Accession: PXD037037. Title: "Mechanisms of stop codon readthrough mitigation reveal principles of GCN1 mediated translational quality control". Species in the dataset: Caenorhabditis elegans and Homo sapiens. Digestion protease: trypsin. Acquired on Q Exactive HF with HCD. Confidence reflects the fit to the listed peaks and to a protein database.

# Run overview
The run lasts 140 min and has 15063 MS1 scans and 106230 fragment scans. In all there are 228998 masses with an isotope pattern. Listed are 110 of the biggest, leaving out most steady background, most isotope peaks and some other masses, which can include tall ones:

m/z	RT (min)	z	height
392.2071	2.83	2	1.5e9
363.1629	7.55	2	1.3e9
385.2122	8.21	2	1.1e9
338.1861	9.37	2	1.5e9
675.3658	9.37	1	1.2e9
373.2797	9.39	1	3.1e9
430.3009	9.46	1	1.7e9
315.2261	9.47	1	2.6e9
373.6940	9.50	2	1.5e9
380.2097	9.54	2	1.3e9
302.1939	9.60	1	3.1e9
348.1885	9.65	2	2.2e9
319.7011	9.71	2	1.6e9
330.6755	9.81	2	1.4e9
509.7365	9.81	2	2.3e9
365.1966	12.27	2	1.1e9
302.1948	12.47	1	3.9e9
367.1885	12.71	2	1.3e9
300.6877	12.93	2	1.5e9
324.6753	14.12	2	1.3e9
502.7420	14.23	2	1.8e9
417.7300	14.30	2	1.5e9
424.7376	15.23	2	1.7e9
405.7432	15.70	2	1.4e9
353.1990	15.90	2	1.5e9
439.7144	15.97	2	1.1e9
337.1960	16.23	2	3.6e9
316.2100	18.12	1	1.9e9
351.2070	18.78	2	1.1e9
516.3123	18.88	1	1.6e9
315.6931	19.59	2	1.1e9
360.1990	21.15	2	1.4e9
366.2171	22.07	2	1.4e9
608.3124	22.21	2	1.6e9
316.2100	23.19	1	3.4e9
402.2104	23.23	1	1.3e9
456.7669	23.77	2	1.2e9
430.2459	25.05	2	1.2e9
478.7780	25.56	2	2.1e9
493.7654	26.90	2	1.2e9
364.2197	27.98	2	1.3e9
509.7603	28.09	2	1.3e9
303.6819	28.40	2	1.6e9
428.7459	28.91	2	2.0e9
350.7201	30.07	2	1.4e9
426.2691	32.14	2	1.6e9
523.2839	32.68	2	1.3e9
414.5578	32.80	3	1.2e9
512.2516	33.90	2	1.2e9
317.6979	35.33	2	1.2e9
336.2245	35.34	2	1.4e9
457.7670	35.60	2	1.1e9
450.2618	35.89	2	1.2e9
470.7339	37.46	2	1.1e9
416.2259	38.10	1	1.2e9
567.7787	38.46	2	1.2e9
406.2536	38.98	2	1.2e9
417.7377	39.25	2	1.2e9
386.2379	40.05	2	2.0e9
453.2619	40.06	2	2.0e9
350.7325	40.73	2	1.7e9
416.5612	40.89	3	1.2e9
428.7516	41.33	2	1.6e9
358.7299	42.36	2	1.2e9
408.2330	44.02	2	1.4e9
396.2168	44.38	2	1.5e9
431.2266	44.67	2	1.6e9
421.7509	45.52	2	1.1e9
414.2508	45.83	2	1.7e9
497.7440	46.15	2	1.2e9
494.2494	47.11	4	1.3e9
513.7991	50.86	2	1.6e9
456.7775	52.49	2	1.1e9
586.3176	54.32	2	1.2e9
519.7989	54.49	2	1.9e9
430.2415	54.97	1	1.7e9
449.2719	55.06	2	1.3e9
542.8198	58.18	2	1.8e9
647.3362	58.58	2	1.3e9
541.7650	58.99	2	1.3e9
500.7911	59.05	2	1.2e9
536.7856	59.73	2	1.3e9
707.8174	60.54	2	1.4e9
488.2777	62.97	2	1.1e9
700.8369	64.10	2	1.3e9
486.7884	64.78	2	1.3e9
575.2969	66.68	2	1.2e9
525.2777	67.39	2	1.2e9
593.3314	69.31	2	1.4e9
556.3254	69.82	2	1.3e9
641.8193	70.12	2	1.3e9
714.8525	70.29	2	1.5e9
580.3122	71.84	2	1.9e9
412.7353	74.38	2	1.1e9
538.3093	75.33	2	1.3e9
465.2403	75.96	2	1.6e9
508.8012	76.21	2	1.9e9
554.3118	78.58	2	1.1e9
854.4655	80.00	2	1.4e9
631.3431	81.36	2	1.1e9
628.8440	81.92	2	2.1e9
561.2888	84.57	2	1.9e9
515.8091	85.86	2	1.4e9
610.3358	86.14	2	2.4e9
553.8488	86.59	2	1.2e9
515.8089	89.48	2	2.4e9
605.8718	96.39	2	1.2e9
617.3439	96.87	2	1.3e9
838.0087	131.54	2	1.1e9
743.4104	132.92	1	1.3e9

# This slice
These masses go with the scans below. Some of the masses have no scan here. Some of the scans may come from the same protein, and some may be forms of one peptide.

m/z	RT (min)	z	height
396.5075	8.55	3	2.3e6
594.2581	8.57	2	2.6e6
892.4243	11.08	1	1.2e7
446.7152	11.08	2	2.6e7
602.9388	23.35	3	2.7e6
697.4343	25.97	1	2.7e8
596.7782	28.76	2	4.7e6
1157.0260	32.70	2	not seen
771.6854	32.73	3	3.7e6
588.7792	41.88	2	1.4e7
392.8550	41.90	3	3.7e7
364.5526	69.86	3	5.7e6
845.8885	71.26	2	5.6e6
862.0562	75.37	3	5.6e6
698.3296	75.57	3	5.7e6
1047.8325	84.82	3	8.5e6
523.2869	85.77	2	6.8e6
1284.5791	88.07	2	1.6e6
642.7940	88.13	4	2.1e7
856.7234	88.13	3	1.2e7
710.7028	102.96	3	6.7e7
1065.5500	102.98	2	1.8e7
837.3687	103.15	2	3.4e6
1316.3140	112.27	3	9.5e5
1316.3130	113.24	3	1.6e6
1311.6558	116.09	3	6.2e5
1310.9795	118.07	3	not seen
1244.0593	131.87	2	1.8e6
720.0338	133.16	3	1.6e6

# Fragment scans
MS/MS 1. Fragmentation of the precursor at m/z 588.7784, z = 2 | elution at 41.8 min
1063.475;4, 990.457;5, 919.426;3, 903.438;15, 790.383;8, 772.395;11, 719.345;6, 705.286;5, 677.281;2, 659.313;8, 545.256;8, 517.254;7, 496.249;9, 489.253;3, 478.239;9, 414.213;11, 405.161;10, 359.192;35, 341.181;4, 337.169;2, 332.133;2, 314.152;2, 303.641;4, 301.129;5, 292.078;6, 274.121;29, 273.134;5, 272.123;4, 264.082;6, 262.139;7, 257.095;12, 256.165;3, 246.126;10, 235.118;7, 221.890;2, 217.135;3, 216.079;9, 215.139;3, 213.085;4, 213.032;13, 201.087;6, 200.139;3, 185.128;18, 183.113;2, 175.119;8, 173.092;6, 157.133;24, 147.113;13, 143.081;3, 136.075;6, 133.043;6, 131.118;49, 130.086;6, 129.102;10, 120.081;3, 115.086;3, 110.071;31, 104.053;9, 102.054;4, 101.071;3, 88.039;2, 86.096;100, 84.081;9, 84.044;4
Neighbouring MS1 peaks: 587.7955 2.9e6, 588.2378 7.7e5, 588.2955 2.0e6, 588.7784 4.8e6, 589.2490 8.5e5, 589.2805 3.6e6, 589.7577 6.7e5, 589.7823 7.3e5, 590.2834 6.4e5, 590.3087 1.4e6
Assigned peaks: 147.11 = y1 | 262.14 = y2 | 359.19 = y3 | 496.25 = y4 | 659.31 = y5 | 772.40 = y6 | 903.44 = y7 | 1063.48 = y8 | 274.12 = b2 | 405.16 = b3 | 129.10 = y1-H2O | 130.09 = y1-NH3 | 341.18 = y3-H2O | 478.24 = y4-H2O | 246.13 = a2 | 213.09 = int PD | 235.12 = int HP | 264.08 = int C(+57.02)M-CO | 273.13 = int YH-CO | 292.08 = int C(+57.02)M | 301.13 = int YH | 414.21 = int LYH | 545.26 = int MLYH | 84.08 = Imm-K-NH3 | 86.10 = Imm-L/I | 88.04 = Imm-D | 104.05 = Imm-M | 110.07 = Imm-H | 133.04 = Imm-C(cam) | 136.08 = Imm-Y
Putative peptide: LC(+57.02)MLYHPDK (prob. 99%)

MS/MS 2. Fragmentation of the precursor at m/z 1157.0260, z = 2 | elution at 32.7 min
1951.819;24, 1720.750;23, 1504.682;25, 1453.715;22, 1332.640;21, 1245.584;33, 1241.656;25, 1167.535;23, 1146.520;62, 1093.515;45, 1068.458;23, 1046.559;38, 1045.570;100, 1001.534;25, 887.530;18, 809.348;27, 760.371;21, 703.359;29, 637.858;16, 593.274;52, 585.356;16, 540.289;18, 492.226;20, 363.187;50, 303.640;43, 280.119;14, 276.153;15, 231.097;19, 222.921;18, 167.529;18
Assigned peaks: 276.15 = y2 | 363.19 = y3 | 492.23 = y4 | 593.27 = y5 | 809.35 = y7 | 1068.46 = y10 | 1167.54 = y11 | 540.29 = b6 | 703.36 = b7 | 760.37 = b8 | 1146.52 = b12 | 1245.58 = b13 | 1332.64 = b14 | 1504.68 = b16 | 1720.75 = b18 | 231.10 = int ET
Putative peptide: RTGGPAYGPSSDVSTASETESEK (prob. 99%)

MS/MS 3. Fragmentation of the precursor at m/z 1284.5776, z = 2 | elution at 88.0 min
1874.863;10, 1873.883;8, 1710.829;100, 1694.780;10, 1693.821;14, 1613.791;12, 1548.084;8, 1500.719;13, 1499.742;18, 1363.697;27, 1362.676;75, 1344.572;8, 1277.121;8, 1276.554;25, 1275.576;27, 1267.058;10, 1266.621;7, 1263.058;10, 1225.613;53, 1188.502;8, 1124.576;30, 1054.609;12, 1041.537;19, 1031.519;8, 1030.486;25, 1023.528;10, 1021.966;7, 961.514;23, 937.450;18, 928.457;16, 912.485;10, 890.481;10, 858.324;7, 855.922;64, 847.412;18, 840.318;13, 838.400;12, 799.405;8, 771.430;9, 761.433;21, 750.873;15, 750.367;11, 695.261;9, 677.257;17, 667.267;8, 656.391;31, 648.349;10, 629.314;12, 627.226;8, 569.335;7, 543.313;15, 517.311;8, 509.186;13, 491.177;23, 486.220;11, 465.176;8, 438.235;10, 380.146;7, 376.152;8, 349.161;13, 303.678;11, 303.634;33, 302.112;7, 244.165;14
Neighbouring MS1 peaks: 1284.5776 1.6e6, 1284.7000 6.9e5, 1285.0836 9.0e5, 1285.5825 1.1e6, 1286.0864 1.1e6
Assigned peaks: 517.31 = y4 | 648.35 = y5 | 761.43 = y6 | 890.48 = y7 | 961.51 = y8 | 1124.58 = y9 | 1225.61 = y10 | 1362.68 = y11 | 1499.74 = y12 | 750.37 = y12++ | 1613.79 = y13 | 1710.83 = y14 | 855.92 = y14++ | 1873.88 = y15 | 937.45 = y15++ | 1030.49 = y16++ | 509.19 = b4 | 695.26 = b5 | 858.32 = b6 | 1693.82 = y14-NH3 | 847.41 = y14-NH3++ | 928.46 = y15-H2O++ | 1021.97 = y16-NH3++ | 376.15 = b3-H2O | 491.18 = b4-H2O | 677.26 = b5-H2O | 840.32 = b6-H2O | 1188.50 = b19-H2O++ | 667.27 = a5 | 1275.58 = p-H2O++ | 302.11 = int DW | 349.16 = int PNH | 380.15 = int TYD | 465.18 = int YDW | 486.22 = int PNHH | 750.87 = y12++ isotope
Putative peptide: ETYDWYPNHHTYAELMQTLR (prob. 99%)

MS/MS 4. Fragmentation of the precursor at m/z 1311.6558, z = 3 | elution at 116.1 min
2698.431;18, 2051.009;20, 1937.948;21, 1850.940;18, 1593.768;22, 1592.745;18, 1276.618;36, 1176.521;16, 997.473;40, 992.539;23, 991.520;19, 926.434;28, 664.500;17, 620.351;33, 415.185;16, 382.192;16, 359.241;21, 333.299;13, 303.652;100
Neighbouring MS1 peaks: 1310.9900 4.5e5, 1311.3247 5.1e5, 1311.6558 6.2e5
Assigned peaks: 359.24 = y3 | 620.35 = y5 | 991.52 = y10 | 1593.77 = y16 | 1937.95 = y20 | 2051.01 = y21 | 1276.62 = y26++ | 382.19 = b3 | 926.43 = b8 | 997.47 = b9
Putative peptide: MHISQSIEAPLTATDTAILSGSLSTQNGN(+0.98)GGGSINFALR via the M+2 peak (prob. 50%) or MHISQSIEAPLTATDTAILSGSLSTQN(+0.98)GNGGGSINFALR via the M+2 peak (prob. 20%) or MHISQSIEAPLTATDTAILSGSLSTQ(+0.98)NGNGGGSINFALR via the M+2 peak (prob. 15%) or MHISQSIEAPLTATDTAILSGSLSTQNGNGGGSINFALR via the M+3 peak (prob. 5%)

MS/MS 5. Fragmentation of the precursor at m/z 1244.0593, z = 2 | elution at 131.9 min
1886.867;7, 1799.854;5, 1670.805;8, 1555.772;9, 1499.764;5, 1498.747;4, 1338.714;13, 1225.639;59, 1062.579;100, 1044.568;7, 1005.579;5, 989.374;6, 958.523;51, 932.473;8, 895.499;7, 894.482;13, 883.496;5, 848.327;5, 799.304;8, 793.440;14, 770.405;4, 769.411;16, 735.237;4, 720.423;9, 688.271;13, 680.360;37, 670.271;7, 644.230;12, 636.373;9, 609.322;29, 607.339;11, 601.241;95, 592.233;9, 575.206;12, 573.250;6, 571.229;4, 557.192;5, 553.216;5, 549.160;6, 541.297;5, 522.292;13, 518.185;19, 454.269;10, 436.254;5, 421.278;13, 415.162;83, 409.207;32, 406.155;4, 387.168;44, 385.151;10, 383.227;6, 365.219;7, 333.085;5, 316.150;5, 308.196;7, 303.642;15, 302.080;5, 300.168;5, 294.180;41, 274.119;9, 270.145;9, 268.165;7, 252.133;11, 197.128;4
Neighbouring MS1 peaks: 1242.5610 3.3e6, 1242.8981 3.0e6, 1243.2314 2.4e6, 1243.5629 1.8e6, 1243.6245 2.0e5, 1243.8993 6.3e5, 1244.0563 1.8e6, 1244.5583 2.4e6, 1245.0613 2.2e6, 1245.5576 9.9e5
Assigned peaks: 294.18 = y2 | 409.21 = y3 | 522.29 = y4 | 609.32 = y5 | 680.36 = y6 | 793.44 = y7 | 894.48 = y8 | 1062.58 = y10 | 1225.64 = y11 | 1338.71 = y12 | 1498.75 = y13 | 1555.77 = y14 | 1670.81 = y15 | 1799.85 = y16 | 1886.87 = y17 | 302.08 = b3 | 415.16 = b4 | 601.24 = b5 | 688.27 = b6 | 989.37 = b9 | 1044.57 = y10-H2O | 670.27 = b6-H2O | 799.30 = b7-H2O | 387.17 = a4 | 573.25 = a5 | 252.13 = int PAT-H2O | 270.15 = int PAT | 274.12 = int WS | 300.17 = int IW | 316.15 = int SID | 333.09 = int DGC(+57.02) | 383.23 = int PATI | 518.19 = int WSED | 541.30 = int PATIAS
Putative peptide: C(+39.99)SAIWSEDGC(+57.02)IYPATIASIDFK (prob. 70%)

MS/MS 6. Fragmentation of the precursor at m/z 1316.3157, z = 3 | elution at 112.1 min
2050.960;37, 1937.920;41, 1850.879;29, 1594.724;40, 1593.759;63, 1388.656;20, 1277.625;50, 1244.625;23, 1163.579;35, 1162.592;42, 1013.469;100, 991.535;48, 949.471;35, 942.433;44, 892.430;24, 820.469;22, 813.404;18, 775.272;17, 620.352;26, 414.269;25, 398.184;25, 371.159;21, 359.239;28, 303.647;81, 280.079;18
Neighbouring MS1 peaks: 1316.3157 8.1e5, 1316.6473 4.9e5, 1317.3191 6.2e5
Assigned peaks: 359.24 = y3 | 620.35 = y5 | 820.47 = y7 | 991.54 = y10 | 1163.58 = y12 | 1277.63 = y13 | 1593.76 = y16 | 1850.88 = y19 | 1937.92 = y20 | 398.18 = b3 | 813.40 = b7 | 942.43 = b8 | 1013.47 = b9 | 892.43 = b17++ | 1388.66 = y14-NH3 | 949.47 = b9-CH4SO | 1594.72 = b15-NH3
Putative peptide: M(+15.99)HISQSIEAPLTATDTAILSGSLSTQNGN(+0.98)GGGSINFALR (prob. 50%) or M(+15.99)HISQSIEAPLTATDTAILSGSLSTQN(+0.98)GNGGGSINFALR (prob. 40%)

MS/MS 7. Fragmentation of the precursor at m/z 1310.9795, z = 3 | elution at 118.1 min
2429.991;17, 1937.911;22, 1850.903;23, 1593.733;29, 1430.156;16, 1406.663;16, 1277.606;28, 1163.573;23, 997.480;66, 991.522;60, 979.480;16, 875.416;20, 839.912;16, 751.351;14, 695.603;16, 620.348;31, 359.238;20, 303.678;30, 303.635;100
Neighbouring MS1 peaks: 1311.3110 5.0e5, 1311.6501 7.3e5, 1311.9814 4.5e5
Assigned peaks: 359.24 = y3 | 620.35 = y5 | 991.52 = y10 | 1163.57 = y12 | 1277.61 = y13 | 1593.73 = y16 | 1850.90 = y19 | 1937.91 = y20 | 997.48 = b9 | 979.48 = b9-H2O | 839.91 = b16-H2O++ | 875.42 = b17-H2O++
Putative peptide: MHISQSIEAPLTATDTAILSGSLSTQNGN(+0.98)GGGSINFALR (prob. 60%)

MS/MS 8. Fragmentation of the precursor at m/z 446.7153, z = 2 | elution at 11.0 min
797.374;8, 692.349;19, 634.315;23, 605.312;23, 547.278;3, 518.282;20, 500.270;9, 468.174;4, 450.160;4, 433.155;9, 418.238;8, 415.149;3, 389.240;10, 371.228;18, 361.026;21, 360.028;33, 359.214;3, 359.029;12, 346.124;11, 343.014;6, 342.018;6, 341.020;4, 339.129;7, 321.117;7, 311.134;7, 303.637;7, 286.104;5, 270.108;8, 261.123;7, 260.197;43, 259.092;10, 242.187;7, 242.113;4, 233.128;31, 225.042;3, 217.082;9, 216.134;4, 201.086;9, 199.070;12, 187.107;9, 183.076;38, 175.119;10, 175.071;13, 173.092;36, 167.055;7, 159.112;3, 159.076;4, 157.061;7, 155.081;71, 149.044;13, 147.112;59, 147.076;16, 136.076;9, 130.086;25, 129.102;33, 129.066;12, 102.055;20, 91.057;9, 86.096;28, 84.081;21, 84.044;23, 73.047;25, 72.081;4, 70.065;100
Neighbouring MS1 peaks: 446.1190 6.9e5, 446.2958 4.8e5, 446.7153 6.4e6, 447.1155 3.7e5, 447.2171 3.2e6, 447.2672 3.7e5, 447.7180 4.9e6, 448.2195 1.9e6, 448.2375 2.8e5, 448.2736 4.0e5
Assigned peaks: 147.11 = y1 | 260.20 = y2 | 389.24 = y3 | 518.28 = y4 | 605.31 = y5 | 692.35 = y6 | 201.09 = b2 | 129.10 = y1-H2O | 130.09 = y1-NH3 | 242.19 = y2-H2O | 371.23 = y3-H2O | 500.27 = y4-H2O | 183.08 = b2-H2O | 270.11 = b3-H2O | 102.06 = a1 | 173.09 = a2 | 346.12 = int SEE | 433.16 = int SSEE | 84.04 = Imm-E-H2O | 84.08 = Imm-K-NH3 | 86.10 = Imm-L/I
Putative peptide: EASSEELK (prob. 99%)

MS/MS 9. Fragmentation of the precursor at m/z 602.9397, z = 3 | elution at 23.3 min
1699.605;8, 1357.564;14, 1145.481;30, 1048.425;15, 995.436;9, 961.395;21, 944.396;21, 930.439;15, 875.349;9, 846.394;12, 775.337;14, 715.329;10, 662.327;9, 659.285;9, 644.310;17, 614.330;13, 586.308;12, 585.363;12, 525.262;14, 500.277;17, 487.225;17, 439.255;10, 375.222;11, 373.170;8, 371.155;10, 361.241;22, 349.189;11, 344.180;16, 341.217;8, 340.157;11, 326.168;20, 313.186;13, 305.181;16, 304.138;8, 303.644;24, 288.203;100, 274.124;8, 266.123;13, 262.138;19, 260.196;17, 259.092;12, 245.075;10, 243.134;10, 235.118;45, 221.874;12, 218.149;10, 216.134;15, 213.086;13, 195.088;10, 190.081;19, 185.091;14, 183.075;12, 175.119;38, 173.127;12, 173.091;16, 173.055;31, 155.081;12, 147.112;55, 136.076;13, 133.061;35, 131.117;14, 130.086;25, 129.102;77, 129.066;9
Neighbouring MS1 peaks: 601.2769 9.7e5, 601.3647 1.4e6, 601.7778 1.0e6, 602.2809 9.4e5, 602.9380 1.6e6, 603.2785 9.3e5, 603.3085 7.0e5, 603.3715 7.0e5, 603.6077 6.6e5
Assigned peaks: 175.12 = y1 | 288.20 = y2 | 500.28 = y4 | 775.34 = y6 | 961.40 = y8 | 1048.43 = y9 | 1145.48 = y10 | 1357.56 = y12 | 235.12 = b2 | 662.33 = b6 | 846.39 = b8 | 944.40 = y8-NH3 | 304.14 = b3-H2O | 644.31 = b6-H2O | 313.19 = int PSK | 326.17 = int PDL | 371.16 = int PSGE | 525.26 = int PSKPD
Putative peptide: HPSKPDPSGEC(+57.02)N(+0.98)PDLR (prob. 98%)

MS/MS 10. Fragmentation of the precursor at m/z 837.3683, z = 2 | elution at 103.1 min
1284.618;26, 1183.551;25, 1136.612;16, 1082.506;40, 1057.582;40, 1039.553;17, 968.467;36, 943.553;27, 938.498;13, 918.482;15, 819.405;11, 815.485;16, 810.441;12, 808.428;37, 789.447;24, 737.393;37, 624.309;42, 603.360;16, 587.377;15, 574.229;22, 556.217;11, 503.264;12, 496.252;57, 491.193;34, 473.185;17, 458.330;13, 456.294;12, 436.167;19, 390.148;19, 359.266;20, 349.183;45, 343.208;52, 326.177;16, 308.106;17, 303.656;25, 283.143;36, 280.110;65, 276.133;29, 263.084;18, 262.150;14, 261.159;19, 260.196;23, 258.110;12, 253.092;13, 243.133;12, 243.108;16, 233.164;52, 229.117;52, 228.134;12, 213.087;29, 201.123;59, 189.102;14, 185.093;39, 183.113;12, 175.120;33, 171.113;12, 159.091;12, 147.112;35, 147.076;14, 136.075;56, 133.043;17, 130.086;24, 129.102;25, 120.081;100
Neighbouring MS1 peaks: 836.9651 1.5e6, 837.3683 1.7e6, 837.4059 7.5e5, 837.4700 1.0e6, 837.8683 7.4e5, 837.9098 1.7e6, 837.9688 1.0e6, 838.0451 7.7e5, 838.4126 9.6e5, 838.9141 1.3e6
Assigned peaks: 175.12 = y1 | 262.15 = y2 | 349.18 = y3 | 496.25 = y4 | 624.31 = y5 | 737.39 = y6 | 808.43 = y7 | 968.47 = y8 | 1082.51 = y9 | 1183.55 = y10 | 390.15 = b3 | 491.19 = b4 | 473.19 = b4-H2O | 574.23 = b5-H2O | 263.08 = a2 | 120.08 = Imm-F | 133.04 = Imm-C(cam)
Putative peptide: C(+39.99)FVTTNC(+57.02)ALQFSSR (prob. 70%)

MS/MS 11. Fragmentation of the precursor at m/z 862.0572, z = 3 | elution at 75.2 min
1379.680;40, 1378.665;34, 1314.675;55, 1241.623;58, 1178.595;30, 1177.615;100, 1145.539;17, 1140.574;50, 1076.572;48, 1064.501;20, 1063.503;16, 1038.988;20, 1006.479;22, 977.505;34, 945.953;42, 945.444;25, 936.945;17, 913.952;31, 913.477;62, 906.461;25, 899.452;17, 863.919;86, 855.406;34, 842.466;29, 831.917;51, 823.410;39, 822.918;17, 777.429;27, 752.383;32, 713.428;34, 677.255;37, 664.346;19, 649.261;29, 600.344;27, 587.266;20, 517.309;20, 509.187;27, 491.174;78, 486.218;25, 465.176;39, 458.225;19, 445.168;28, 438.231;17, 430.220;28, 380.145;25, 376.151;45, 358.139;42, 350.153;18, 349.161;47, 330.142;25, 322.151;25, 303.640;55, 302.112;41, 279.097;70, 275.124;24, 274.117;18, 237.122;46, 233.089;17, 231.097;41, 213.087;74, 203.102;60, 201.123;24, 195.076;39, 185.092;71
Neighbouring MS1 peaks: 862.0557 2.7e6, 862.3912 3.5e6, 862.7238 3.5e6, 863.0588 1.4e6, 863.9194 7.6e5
Against scan 3, the neutral mass is about 16.01 Da heavier. Recurring here: that scan's b4 and y4. Shifted by that mass: that scan's y5 to 664.35, y6 to 777.43, y8 to 977.51, y9 to 1140.57, y10 to 1241.62.
Assigned peaks: 517.31 = y4 | 664.35 = y5 | 777.43 = y6 | 906.46 = y7 | 977.51 = y8 | 1140.57 = y9 | 1241.62 = y10 | 1378.67 = y11 | 863.92 = y14++ | 945.44 = y15++ | 231.10 = b2 | 509.19 = b4 | 600.34 = y5-CH4SO | 713.43 = y6-CH4SO | 842.47 = y7-CH4SO | 1076.57 = y9-CH4SO | 1177.62 = y10-CH4SO | 1314.68 = y11-CH4SO | 831.92 = y14-CH4SO++ | 855.41 = y14-NH3++ | 936.95 = y15-NH3++ | 213.09 = b2-H2O | 376.15 = b3-H2O | 491.17 = b4-H2O | 677.26 = b5-H2O | 203.10 = a2 | 349.16 = int PNH | 380.15 = int TYD | 465.18 = int YDW | 486.22 = int PNHH | 587.27 = int PNHHT | 945.95 = y15++ isotope
Putative peptide: ETYDWYPNHHTYAELM(+15.99)QTLR (prob. 99%)

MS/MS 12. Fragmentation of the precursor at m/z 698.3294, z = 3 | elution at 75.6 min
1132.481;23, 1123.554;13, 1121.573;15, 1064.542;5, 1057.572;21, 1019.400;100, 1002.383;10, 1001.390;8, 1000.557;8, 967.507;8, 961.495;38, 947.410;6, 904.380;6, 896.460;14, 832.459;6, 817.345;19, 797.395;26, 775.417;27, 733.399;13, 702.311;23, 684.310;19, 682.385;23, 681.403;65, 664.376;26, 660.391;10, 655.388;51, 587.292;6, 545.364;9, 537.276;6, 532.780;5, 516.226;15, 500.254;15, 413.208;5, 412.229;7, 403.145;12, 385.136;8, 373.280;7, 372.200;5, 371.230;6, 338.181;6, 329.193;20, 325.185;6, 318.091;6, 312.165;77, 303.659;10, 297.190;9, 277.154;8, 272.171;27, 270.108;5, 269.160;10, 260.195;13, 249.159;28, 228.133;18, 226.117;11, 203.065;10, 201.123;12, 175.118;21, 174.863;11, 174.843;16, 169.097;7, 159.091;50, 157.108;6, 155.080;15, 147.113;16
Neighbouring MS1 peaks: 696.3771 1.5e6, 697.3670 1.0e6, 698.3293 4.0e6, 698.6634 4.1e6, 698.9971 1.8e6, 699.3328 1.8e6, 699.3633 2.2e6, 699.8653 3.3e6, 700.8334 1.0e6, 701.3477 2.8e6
Assigned peaks: 147.11 = y1 | 260.20 = y2 | 373.28 = y3 | 545.36 = y5 | 660.39 = y6 | 775.42 = y7 | 961.50 = y8 | 372.20 = b4 | 500.25 = b5 | 587.29 = b6 | 702.31 = b7 | 817.35 = b8 | 904.38 = b9 | 1019.40 = b10 | 1132.48 = b11 | 684.31 = b7-H2O | 1001.39 = b10-H2O | 318.09 = int SDD | 403.15 = int DDTA | 159.09 = Imm-W
Putative peptide: RGTGQSDDSDIWDDTALIK (prob. 99%)

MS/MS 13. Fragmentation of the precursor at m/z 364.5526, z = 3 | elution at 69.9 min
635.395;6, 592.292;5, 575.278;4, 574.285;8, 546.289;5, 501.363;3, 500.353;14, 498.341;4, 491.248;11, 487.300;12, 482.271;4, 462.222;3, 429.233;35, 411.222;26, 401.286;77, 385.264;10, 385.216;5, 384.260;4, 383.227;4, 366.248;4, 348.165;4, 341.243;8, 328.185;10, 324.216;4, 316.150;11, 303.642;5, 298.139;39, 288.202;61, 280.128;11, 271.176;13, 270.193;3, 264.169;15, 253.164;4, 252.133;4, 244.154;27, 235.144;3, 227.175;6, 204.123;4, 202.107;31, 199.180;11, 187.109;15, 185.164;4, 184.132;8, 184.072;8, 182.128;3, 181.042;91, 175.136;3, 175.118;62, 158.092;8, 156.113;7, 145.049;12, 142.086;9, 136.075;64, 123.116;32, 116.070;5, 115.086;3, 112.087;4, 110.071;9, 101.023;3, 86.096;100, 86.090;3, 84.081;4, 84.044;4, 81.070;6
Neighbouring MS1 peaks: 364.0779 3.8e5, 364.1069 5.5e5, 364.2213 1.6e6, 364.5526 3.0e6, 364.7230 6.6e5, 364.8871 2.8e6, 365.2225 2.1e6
Assigned peaks: 175.12 = y1 | 288.20 = y2 | 401.29 = y3 | 500.35 = y4 | 316.15 = b2 | 429.23 = b3 | 592.29 = b4 | 158.09 = y1-NH3 | 270.19 = y2-H2O | 271.18 = y2-NH3 | 384.26 = y3-NH3 | 298.14 = b2-H2O | 411.22 = b3-H2O | 574.29 = b4-H2O | 199.18 = int LL-CO | 227.18 = int LL | 84.04 = Imm-E-H2O | 86.10 = Imm-L/I | 112.09 = Imm-R-NH3 | 136.08 = Imm-Y
Putative peptide: EK(+58.01)IYVLLR (prob. 75%)

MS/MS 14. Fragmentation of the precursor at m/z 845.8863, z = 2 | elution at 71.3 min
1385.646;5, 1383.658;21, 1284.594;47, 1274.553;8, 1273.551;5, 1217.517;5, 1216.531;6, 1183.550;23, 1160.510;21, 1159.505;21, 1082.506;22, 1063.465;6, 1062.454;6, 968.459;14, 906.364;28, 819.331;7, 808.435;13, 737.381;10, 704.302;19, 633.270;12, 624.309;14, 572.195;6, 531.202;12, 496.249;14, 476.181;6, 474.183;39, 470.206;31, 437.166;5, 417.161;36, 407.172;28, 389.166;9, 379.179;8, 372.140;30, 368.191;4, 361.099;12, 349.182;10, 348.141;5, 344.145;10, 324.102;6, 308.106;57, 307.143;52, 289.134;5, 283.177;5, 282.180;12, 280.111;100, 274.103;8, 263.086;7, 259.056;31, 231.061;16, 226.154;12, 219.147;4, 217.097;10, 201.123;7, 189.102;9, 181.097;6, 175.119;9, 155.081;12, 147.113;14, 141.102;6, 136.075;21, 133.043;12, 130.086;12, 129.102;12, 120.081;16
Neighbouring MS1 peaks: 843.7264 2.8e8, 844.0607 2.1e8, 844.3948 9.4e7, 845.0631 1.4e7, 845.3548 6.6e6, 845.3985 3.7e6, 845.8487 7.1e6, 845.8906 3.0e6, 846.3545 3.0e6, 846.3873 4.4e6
Assigned peaks: 175.12 = y1 | 349.18 = y3 | 496.25 = y4 | 624.31 = y5 | 808.44 = y7 | 968.46 = y8 | 1082.51 = y9 | 1183.55 = y10 | 1284.59 = y11 | 1383.66 = y12 | 308.11 = b2 | 407.17 = b3 | 389.17 = b3-H2O | 133.04 = a1 | 280.11 = a2 | 379.18 = a3 | 201.12 = int VT | 120.08 = Imm-F
Putative peptide: C(+57.02)FVTTNC(+57.02)ALQFSSR (prob. 99%)

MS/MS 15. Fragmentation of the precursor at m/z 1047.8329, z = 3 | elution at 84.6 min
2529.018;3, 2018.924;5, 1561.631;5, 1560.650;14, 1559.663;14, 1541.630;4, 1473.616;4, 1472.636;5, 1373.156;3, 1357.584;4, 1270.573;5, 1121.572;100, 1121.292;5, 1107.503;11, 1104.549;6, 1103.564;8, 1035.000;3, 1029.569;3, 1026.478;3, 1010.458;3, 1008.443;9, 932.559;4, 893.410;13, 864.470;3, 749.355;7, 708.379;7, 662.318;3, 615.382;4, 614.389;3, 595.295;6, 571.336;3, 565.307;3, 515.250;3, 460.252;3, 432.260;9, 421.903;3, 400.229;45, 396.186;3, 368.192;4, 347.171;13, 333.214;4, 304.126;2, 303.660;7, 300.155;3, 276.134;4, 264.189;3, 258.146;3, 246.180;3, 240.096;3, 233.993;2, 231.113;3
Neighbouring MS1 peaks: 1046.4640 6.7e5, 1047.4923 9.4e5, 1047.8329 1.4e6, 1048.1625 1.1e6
Assigned peaks: nothing assigned
Putative peptide: unassigned

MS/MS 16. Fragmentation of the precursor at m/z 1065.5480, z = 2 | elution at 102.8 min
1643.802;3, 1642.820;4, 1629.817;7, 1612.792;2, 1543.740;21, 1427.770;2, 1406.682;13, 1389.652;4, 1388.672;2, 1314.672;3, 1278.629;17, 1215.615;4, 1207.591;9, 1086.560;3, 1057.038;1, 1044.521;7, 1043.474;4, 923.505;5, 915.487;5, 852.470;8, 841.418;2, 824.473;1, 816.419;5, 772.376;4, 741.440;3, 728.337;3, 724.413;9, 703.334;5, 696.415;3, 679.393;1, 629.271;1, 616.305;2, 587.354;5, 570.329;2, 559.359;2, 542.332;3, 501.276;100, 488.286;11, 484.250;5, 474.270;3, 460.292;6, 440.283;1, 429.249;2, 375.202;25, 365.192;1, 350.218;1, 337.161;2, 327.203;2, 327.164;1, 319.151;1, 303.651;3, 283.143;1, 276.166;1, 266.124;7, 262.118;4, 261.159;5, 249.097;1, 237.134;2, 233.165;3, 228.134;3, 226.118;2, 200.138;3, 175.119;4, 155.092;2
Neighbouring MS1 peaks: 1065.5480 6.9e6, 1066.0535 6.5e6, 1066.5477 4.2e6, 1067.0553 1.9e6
Assigned peaks: 175.12 = y1 | 276.17 = y2 | 501.28 = y4 | 616.31 = y5 | 703.33 = y6 | 816.42 = y7 | 915.49 = y8 | 1044.52 = y9 | 1207.59 = y10 | 1278.63 = y11 | 1406.68 = y12 | 1543.74 = y13 | 772.38 = y13++ | 1642.82 = y14 | 261.16 = b2 | 375.20 = b3 | 488.29 = b4 | 587.35 = b5 | 724.41 = b6 | 852.47 = b7 | 923.51 = b8 | 1086.56 = b9 | 1215.62 = b10 | 1314.67 = b11 | 1427.77 = b12 | 1629.82 = b14 | 484.25 = y4-NH3 | 1388.67 = y12-H2O | 1389.65 = y12-NH3 | 570.33 = b5-NH3 | 1612.79 = b14-NH3 | 233.17 = a2 | 460.29 = a4 | 559.36 = a5 | 696.42 = a6 | 824.47 = a7 | 1057.04 = p-NH3++ | 200.14 = int NL-CO | 226.12 = int PQ | 228.13 = int NL | 237.13 = int VH | 262.12 = int FN | 266.12 = int HQ | 327.16 = int PQT | 327.20 = int NLV | 337.16 = int HQA | 350.22 = int LVH | 365.19 = int VHQ | 474.27 = int FNLV
Putative peptide: LFNLVHQAYEVLSDPQTR (prob. 99%)

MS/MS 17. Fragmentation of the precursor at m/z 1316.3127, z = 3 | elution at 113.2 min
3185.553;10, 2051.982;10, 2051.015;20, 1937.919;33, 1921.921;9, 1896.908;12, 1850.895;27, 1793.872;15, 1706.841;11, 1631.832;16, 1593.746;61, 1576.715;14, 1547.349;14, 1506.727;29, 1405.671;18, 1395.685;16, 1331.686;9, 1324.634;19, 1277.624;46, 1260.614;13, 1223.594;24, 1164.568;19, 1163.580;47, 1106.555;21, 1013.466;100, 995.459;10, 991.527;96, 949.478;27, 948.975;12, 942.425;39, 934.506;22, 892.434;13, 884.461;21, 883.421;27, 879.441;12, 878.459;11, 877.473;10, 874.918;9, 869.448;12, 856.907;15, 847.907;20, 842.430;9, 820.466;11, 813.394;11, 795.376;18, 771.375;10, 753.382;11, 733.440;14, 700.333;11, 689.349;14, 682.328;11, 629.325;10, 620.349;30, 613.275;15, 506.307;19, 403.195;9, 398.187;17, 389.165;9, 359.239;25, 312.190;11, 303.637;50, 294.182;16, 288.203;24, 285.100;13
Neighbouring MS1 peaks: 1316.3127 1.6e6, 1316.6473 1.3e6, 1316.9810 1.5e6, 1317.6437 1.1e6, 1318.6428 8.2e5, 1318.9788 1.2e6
Assigned peaks: 288.20 = y2 | 359.24 = y3 | 506.31 = y4 | 620.35 = y5 | 733.44 = y6 | 820.47 = y7 | 877.47 = y8 | 934.51 = y9 | 991.53 = y10 | 1106.56 = y11 | 1163.58 = y12 | 1277.62 = y13 | 1405.67 = y14 | 1506.73 = y15 | 1593.75 = y16 | 1706.84 = y17 | 1793.87 = y18 | 1850.90 = y19 | 1937.92 = y20 | 2051.02 = y21 | 285.10 = b2 | 398.19 = b3 | 613.28 = b5 | 813.39 = b7 | 942.43 = b8 | 1013.47 = b9 | 1223.59 = b11 | 1324.63 = b12 | 1395.69 = b13 | 856.91 = b16++ | 892.43 = b17++ | 1896.91 = b18 | 948.98 = b18++ | 1260.61 = y13-NH3 | 1576.72 = y16-NH3 | 795.38 = b7-H2O | 995.46 = b9-H2O | 1331.69 = b13-CH4SO | 689.35 = b13-H2O++ | 847.91 = b16-H2O++ | 883.42 = b17-H2O++ | 294.18 = int PLT-H2O | 312.19 = int PLT | 389.17 = int TATD | 949.48 = b18++ isotope
Putative peptide: M(+15.99)HISQSIEAPLTATDTAILSGSLSTQNGN(+0.98)GGGSINFALR (prob. 98%)

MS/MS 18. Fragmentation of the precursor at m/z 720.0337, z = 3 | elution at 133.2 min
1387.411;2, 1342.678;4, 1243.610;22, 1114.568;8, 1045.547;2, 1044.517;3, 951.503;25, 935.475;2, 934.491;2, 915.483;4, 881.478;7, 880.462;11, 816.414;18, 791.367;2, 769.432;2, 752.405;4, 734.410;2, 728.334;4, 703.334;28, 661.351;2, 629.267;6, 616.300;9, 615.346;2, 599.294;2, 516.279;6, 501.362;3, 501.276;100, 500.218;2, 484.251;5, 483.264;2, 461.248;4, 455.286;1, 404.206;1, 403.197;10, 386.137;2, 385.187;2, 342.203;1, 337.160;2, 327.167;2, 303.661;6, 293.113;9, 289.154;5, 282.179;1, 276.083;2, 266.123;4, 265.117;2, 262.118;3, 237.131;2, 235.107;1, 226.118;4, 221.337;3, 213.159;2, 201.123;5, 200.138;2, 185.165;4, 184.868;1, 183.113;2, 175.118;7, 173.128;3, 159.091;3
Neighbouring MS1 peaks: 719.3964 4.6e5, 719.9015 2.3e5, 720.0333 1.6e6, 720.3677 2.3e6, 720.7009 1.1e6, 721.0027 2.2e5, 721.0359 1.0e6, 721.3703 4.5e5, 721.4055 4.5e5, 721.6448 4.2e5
Against scan 16, the neutral mass is about 28.00 Da heavier. Recurring here: that scan's y1, y4, y5, y6, y7, y8 and y9. Moved by the same mass: that scan's b2 to 289.15, b3 to 403.20, b4 to 516.28, b5 to 615.35, b6 to 752.41.
Assigned peaks: 175.12 = y1 | 501.28 = y4 | 616.30 = y5 | 703.33 = y6 | 816.41 = y7 | 915.48 = y8 | 1044.52 = y9 | 935.48 = y16++ | 289.15 = b2 | 403.20 = b3 | 516.28 = b4 | 615.35 = b5 | 752.41 = b6 | 880.46 = b7 | 951.50 = b8 | 1114.57 = b9 | 1243.61 = b10 | 1342.68 = b11 | 483.26 = y4-H2O | 484.25 = y4-NH3 | 385.19 = b3-H2O | 934.49 = b8-NH3 | 173.13 = int LS-CO | 183.11 = int LS-H2O | 185.17 = int LV-CO | 201.12 = int LS | 213.16 = int LV | 226.12 = int PQ | 235.11 = int AY | 262.12 = int FN | 265.12 = int YE-CO | 266.12 = int HQ | 293.11 = int YE | 327.17 = int PQT | 337.16 = int HQA | 342.20 = int EVL
Putative peptide: (+27.99)-LFNLVHQAYEVLSDPQTR (prob. 85%)

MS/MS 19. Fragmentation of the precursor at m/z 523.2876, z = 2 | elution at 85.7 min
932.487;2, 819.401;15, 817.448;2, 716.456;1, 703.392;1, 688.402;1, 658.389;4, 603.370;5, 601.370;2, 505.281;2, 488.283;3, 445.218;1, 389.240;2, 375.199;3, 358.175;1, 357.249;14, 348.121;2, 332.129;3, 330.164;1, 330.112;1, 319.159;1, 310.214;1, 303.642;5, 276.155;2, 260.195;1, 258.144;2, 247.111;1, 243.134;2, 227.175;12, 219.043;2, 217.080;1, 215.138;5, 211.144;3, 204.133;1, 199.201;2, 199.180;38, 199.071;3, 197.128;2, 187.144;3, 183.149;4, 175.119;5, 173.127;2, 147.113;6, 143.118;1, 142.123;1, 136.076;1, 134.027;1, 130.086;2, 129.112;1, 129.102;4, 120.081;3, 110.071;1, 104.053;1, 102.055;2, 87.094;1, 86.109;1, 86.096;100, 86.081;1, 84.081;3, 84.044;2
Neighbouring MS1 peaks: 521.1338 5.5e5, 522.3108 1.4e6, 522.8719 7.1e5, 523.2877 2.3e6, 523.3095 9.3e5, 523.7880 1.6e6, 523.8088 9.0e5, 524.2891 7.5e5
Assigned peaks: 147.11 = y1 | 260.20 = y2 | 505.28 = y4 | 819.40 = y7 | 932.49 = y8 | 227.18 = b2 | 129.10 = y1-H2O | 130.09 = y1-NH3 | 199.18 = a2 | 84.04 = Imm-Q-NH3 | 84.08 = Imm-K-NH3 | 86.10 = Imm-L/I | 104.05 = Imm-M
Putative peptide: LLAQDNMIK (prob. 95%)

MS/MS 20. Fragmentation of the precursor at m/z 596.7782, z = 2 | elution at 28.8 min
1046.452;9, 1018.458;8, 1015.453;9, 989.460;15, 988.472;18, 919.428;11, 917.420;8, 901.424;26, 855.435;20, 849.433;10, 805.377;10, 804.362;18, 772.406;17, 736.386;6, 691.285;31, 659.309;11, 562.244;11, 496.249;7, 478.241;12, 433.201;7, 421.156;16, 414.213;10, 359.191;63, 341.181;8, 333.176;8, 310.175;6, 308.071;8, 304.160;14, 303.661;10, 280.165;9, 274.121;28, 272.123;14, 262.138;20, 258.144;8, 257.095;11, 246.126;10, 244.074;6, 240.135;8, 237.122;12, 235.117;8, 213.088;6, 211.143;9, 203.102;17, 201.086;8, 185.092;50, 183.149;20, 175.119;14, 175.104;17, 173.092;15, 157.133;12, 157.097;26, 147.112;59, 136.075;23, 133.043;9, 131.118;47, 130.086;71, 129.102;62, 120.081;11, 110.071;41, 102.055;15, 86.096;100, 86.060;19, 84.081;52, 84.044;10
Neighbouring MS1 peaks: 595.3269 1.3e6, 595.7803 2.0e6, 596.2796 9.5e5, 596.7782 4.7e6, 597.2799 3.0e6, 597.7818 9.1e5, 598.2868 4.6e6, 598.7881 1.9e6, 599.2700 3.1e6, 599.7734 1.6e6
Relative to scan 1, this peptide measures about 16.00 Da heavier. The peaks in common include scan 1's b2, y1, y2, y3, y4 and y5. Shifted by that mass: that scan's b3 to 421.16, y7 to 919.43.
Assigned peaks: 147.11 = y1 | 262.14 = y2 | 359.19 = y3 | 496.25 = y4 | 659.31 = y5 | 919.43 = y7 | 274.12 = b2 | 421.16 = b3 | 129.10 = y1-H2O | 130.09 = y1-NH3 | 341.18 = y3-H2O | 478.24 = y4-H2O | 855.44 = y7-CH4SO | 901.42 = y7-H2O | 246.13 = a2 | 185.09 = int PD-CO | 213.09 = int PD | 235.12 = int HP | 308.07 = int C(+57.02)M(+15.99) | 414.21 = int LYH | 84.08 = Imm-K-NH3 | 86.10 = Imm-L/I | 110.07 = Imm-H | 133.04 = Imm-C(cam) | 136.08 = Imm-Y
Putative peptide: LC(+57.02)M(+15.99)LYHPDK (prob. 99%)

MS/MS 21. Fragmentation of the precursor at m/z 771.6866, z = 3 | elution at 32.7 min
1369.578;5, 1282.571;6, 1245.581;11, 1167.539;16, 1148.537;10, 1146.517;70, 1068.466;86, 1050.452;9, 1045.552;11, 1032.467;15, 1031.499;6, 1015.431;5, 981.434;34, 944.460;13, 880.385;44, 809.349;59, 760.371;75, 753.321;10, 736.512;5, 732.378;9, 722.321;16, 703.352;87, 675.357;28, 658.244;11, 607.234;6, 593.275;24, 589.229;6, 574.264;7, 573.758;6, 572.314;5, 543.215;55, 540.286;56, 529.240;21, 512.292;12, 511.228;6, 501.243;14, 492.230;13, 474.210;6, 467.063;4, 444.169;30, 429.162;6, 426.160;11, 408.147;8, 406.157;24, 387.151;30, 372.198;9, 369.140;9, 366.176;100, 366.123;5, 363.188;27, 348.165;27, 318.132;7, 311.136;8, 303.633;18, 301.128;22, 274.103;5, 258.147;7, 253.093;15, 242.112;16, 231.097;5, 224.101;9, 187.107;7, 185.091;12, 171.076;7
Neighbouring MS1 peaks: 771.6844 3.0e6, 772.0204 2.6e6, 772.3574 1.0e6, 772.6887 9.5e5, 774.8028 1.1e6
Same neutral mass as scan 2, at another charge and at about the same time. Recurring here: scan 2's b12, b13, y3, y4, y5, y7, y10 and y11.
Assigned peaks: 363.19 = y3 | 492.23 = y4 | 593.28 = y5 | 722.32 = y6 | 809.35 = y7 | 880.39 = y8 | 981.43 = y9 | 1068.47 = y10 | 1167.54 = y11 | 1282.57 = y12 | 1369.58 = y13 | 372.20 = b4 | 540.29 = b6 | 703.35 = b7 | 760.37 = b8 | 944.46 = b10 | 1031.50 = b11 | 1146.52 = b12 | 573.76 = b12++ | 1245.58 = b13 | 258.15 = y2-H2O | 1050.45 = y10-H2O | 512.29 = a6 | 675.36 = a7 | 732.38 = a8 | 185.09 = int PS | 187.11 = int VS | 224.10 = int GPS-H2O | 231.10 = int ET | 242.11 = int GPS | 318.13 = int SET | 387.15 = int PSSD | 574.26 = b12++ isotope
Putative peptide: RTGGPAYGPSSDVSTASETESEK (prob. 99%)

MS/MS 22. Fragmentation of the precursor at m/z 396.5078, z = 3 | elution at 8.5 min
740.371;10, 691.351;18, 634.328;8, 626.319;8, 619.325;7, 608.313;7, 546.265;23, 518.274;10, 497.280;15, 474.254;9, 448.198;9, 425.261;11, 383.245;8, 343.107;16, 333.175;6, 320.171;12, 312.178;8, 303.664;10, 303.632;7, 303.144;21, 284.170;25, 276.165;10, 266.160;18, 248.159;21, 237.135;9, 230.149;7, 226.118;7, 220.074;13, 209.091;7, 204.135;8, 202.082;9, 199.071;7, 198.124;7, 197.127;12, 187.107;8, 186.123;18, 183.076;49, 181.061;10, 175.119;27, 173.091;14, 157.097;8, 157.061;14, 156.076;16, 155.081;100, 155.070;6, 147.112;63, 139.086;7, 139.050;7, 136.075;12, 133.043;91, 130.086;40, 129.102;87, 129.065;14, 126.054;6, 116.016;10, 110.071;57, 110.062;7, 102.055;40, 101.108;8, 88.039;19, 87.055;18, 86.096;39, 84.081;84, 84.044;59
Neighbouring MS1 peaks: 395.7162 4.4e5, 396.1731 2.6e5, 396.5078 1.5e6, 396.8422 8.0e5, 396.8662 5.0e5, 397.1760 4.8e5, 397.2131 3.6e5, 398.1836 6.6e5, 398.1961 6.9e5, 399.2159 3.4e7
Assigned peaks: 147.11 = y1 | 284.17 = y2 | 383.25 = y3 | 497.28 = y4 | 626.32 = y5 | 740.37 = y6 | 129.10 = y1-H2O | 130.09 = y1-NH3 | 266.16 = y2-H2O | 608.31 = y5-H2O | 183.08 = b2-H2O | 343.11 = b3-H2O | 102.06 = a1 | 173.09 = a2 | 84.04 = Imm-E-H2O | 84.08 = Imm-K-NH3 | 87.06 = Imm-N | 101.11 = Imm-K | 110.07 = Imm-H | 133.04 = Imm-C(cam)
Putative peptide: EAC(+57.02)SNENVHK (prob. 99%)

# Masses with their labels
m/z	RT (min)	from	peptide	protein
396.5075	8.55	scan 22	EAC(+57.02)SNENVHK	FXR2
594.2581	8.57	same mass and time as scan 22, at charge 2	EAC(+57.02)SNENVHK	FXR2
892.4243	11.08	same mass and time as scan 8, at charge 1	EASSEELK	DNAJC11
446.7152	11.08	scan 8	EASSEELK	DNAJC11
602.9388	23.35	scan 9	HPSKPDPSGEC(+57.02)N(+0.98)PDLR	RBBP4
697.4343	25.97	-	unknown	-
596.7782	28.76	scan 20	LC(+57.02)M(+15.99)LYHPDK	DNAJC11
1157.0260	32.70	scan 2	RTGGPAYGPSSDVSTASETESEK	FXR2
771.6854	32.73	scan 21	RTGGPAYGPSSDVSTASETESEK	FXR2
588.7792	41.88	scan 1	LC(+57.02)MLYHPDK	DNAJC11
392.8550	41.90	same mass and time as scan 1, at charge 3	LC(+57.02)MLYHPDK	DNAJC11
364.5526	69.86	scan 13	EK(+58.01)IYVLLR (uncertain)	ERH, if the peptide is right
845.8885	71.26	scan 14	C(+57.02)FVTTNC(+57.02)ALQFSSR	DNAJC11
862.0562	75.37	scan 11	ETYDWYPNHHTYAELM(+15.99)QTLR	MRPS33
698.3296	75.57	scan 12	RGTGQSDDSDIWDDTALIK	SMN1
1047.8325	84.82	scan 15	unknown	-
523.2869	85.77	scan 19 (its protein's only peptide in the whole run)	LLAQDNMIK	pmp-1 (rests on one peptide)
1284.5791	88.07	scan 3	ETYDWYPNHHTYAELMQTLR	MRPS33
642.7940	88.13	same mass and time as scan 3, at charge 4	ETYDWYPNHHTYAELMQTLR	MRPS33
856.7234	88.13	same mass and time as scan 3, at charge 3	ETYDWYPNHHTYAELMQTLR	MRPS33
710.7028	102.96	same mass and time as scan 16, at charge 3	LFNLVHQAYEVLSDPQTR	DNAJC11
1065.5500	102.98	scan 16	LFNLVHQAYEVLSDPQTR	DNAJC11
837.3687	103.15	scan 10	C(+39.99)FVTTNC(+57.02)ALQFSSR (uncertain)	DNAJC11, if the peptide is right
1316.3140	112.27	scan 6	M(+15.99)HISQSIEAPLTATDTAILSGSLSTQNGN(+0.98)GGGSINFALR (site uncertain)	DNAJC11
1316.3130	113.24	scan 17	M(+15.99)HISQSIEAPLTATDTAILSGSLSTQNGN(+0.98)GGGSINFALR	DNAJC11
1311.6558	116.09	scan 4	MHISQSIEAPLTATDTAILSGSLSTQNGN(+0.98)GGGSINFALR via the M+2 peak (uncertain)	DNAJC11
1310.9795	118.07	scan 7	MHISQSIEAPLTATDTAILSGSLSTQNGN(+0.98)GGGSINFALR (uncertain)	DNAJC11, if the peptide is right
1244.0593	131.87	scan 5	C(+39.99)SAIWSEDGC(+57.02)IYPATIASIDFK (uncertain)	SMN1, if the peptide is right
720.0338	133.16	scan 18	(+27.99)-LFNLVHQAYEVLSDPQTR	DNAJC11

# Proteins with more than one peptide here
- Scans 1, 4, 6, 8, 14, 16, 17, 18 and 20: 5 peptides of DnaJ homolog subfamily C member 11 (DNAJC11, Q9NVH1, Homo sapiens). These scans cover residues 24-31, 37-45, 58-75, 162-200 and 235-248 of its 559 residues. Scans 7 and 10 may belong here too.
- Scans 2, 21 and 22: 2 peptides of RNA-binding protein FXR2 (FXR2, P51116, Homo sapiens). These scans cover residues 149-158 and 437-459 of its 673 residues.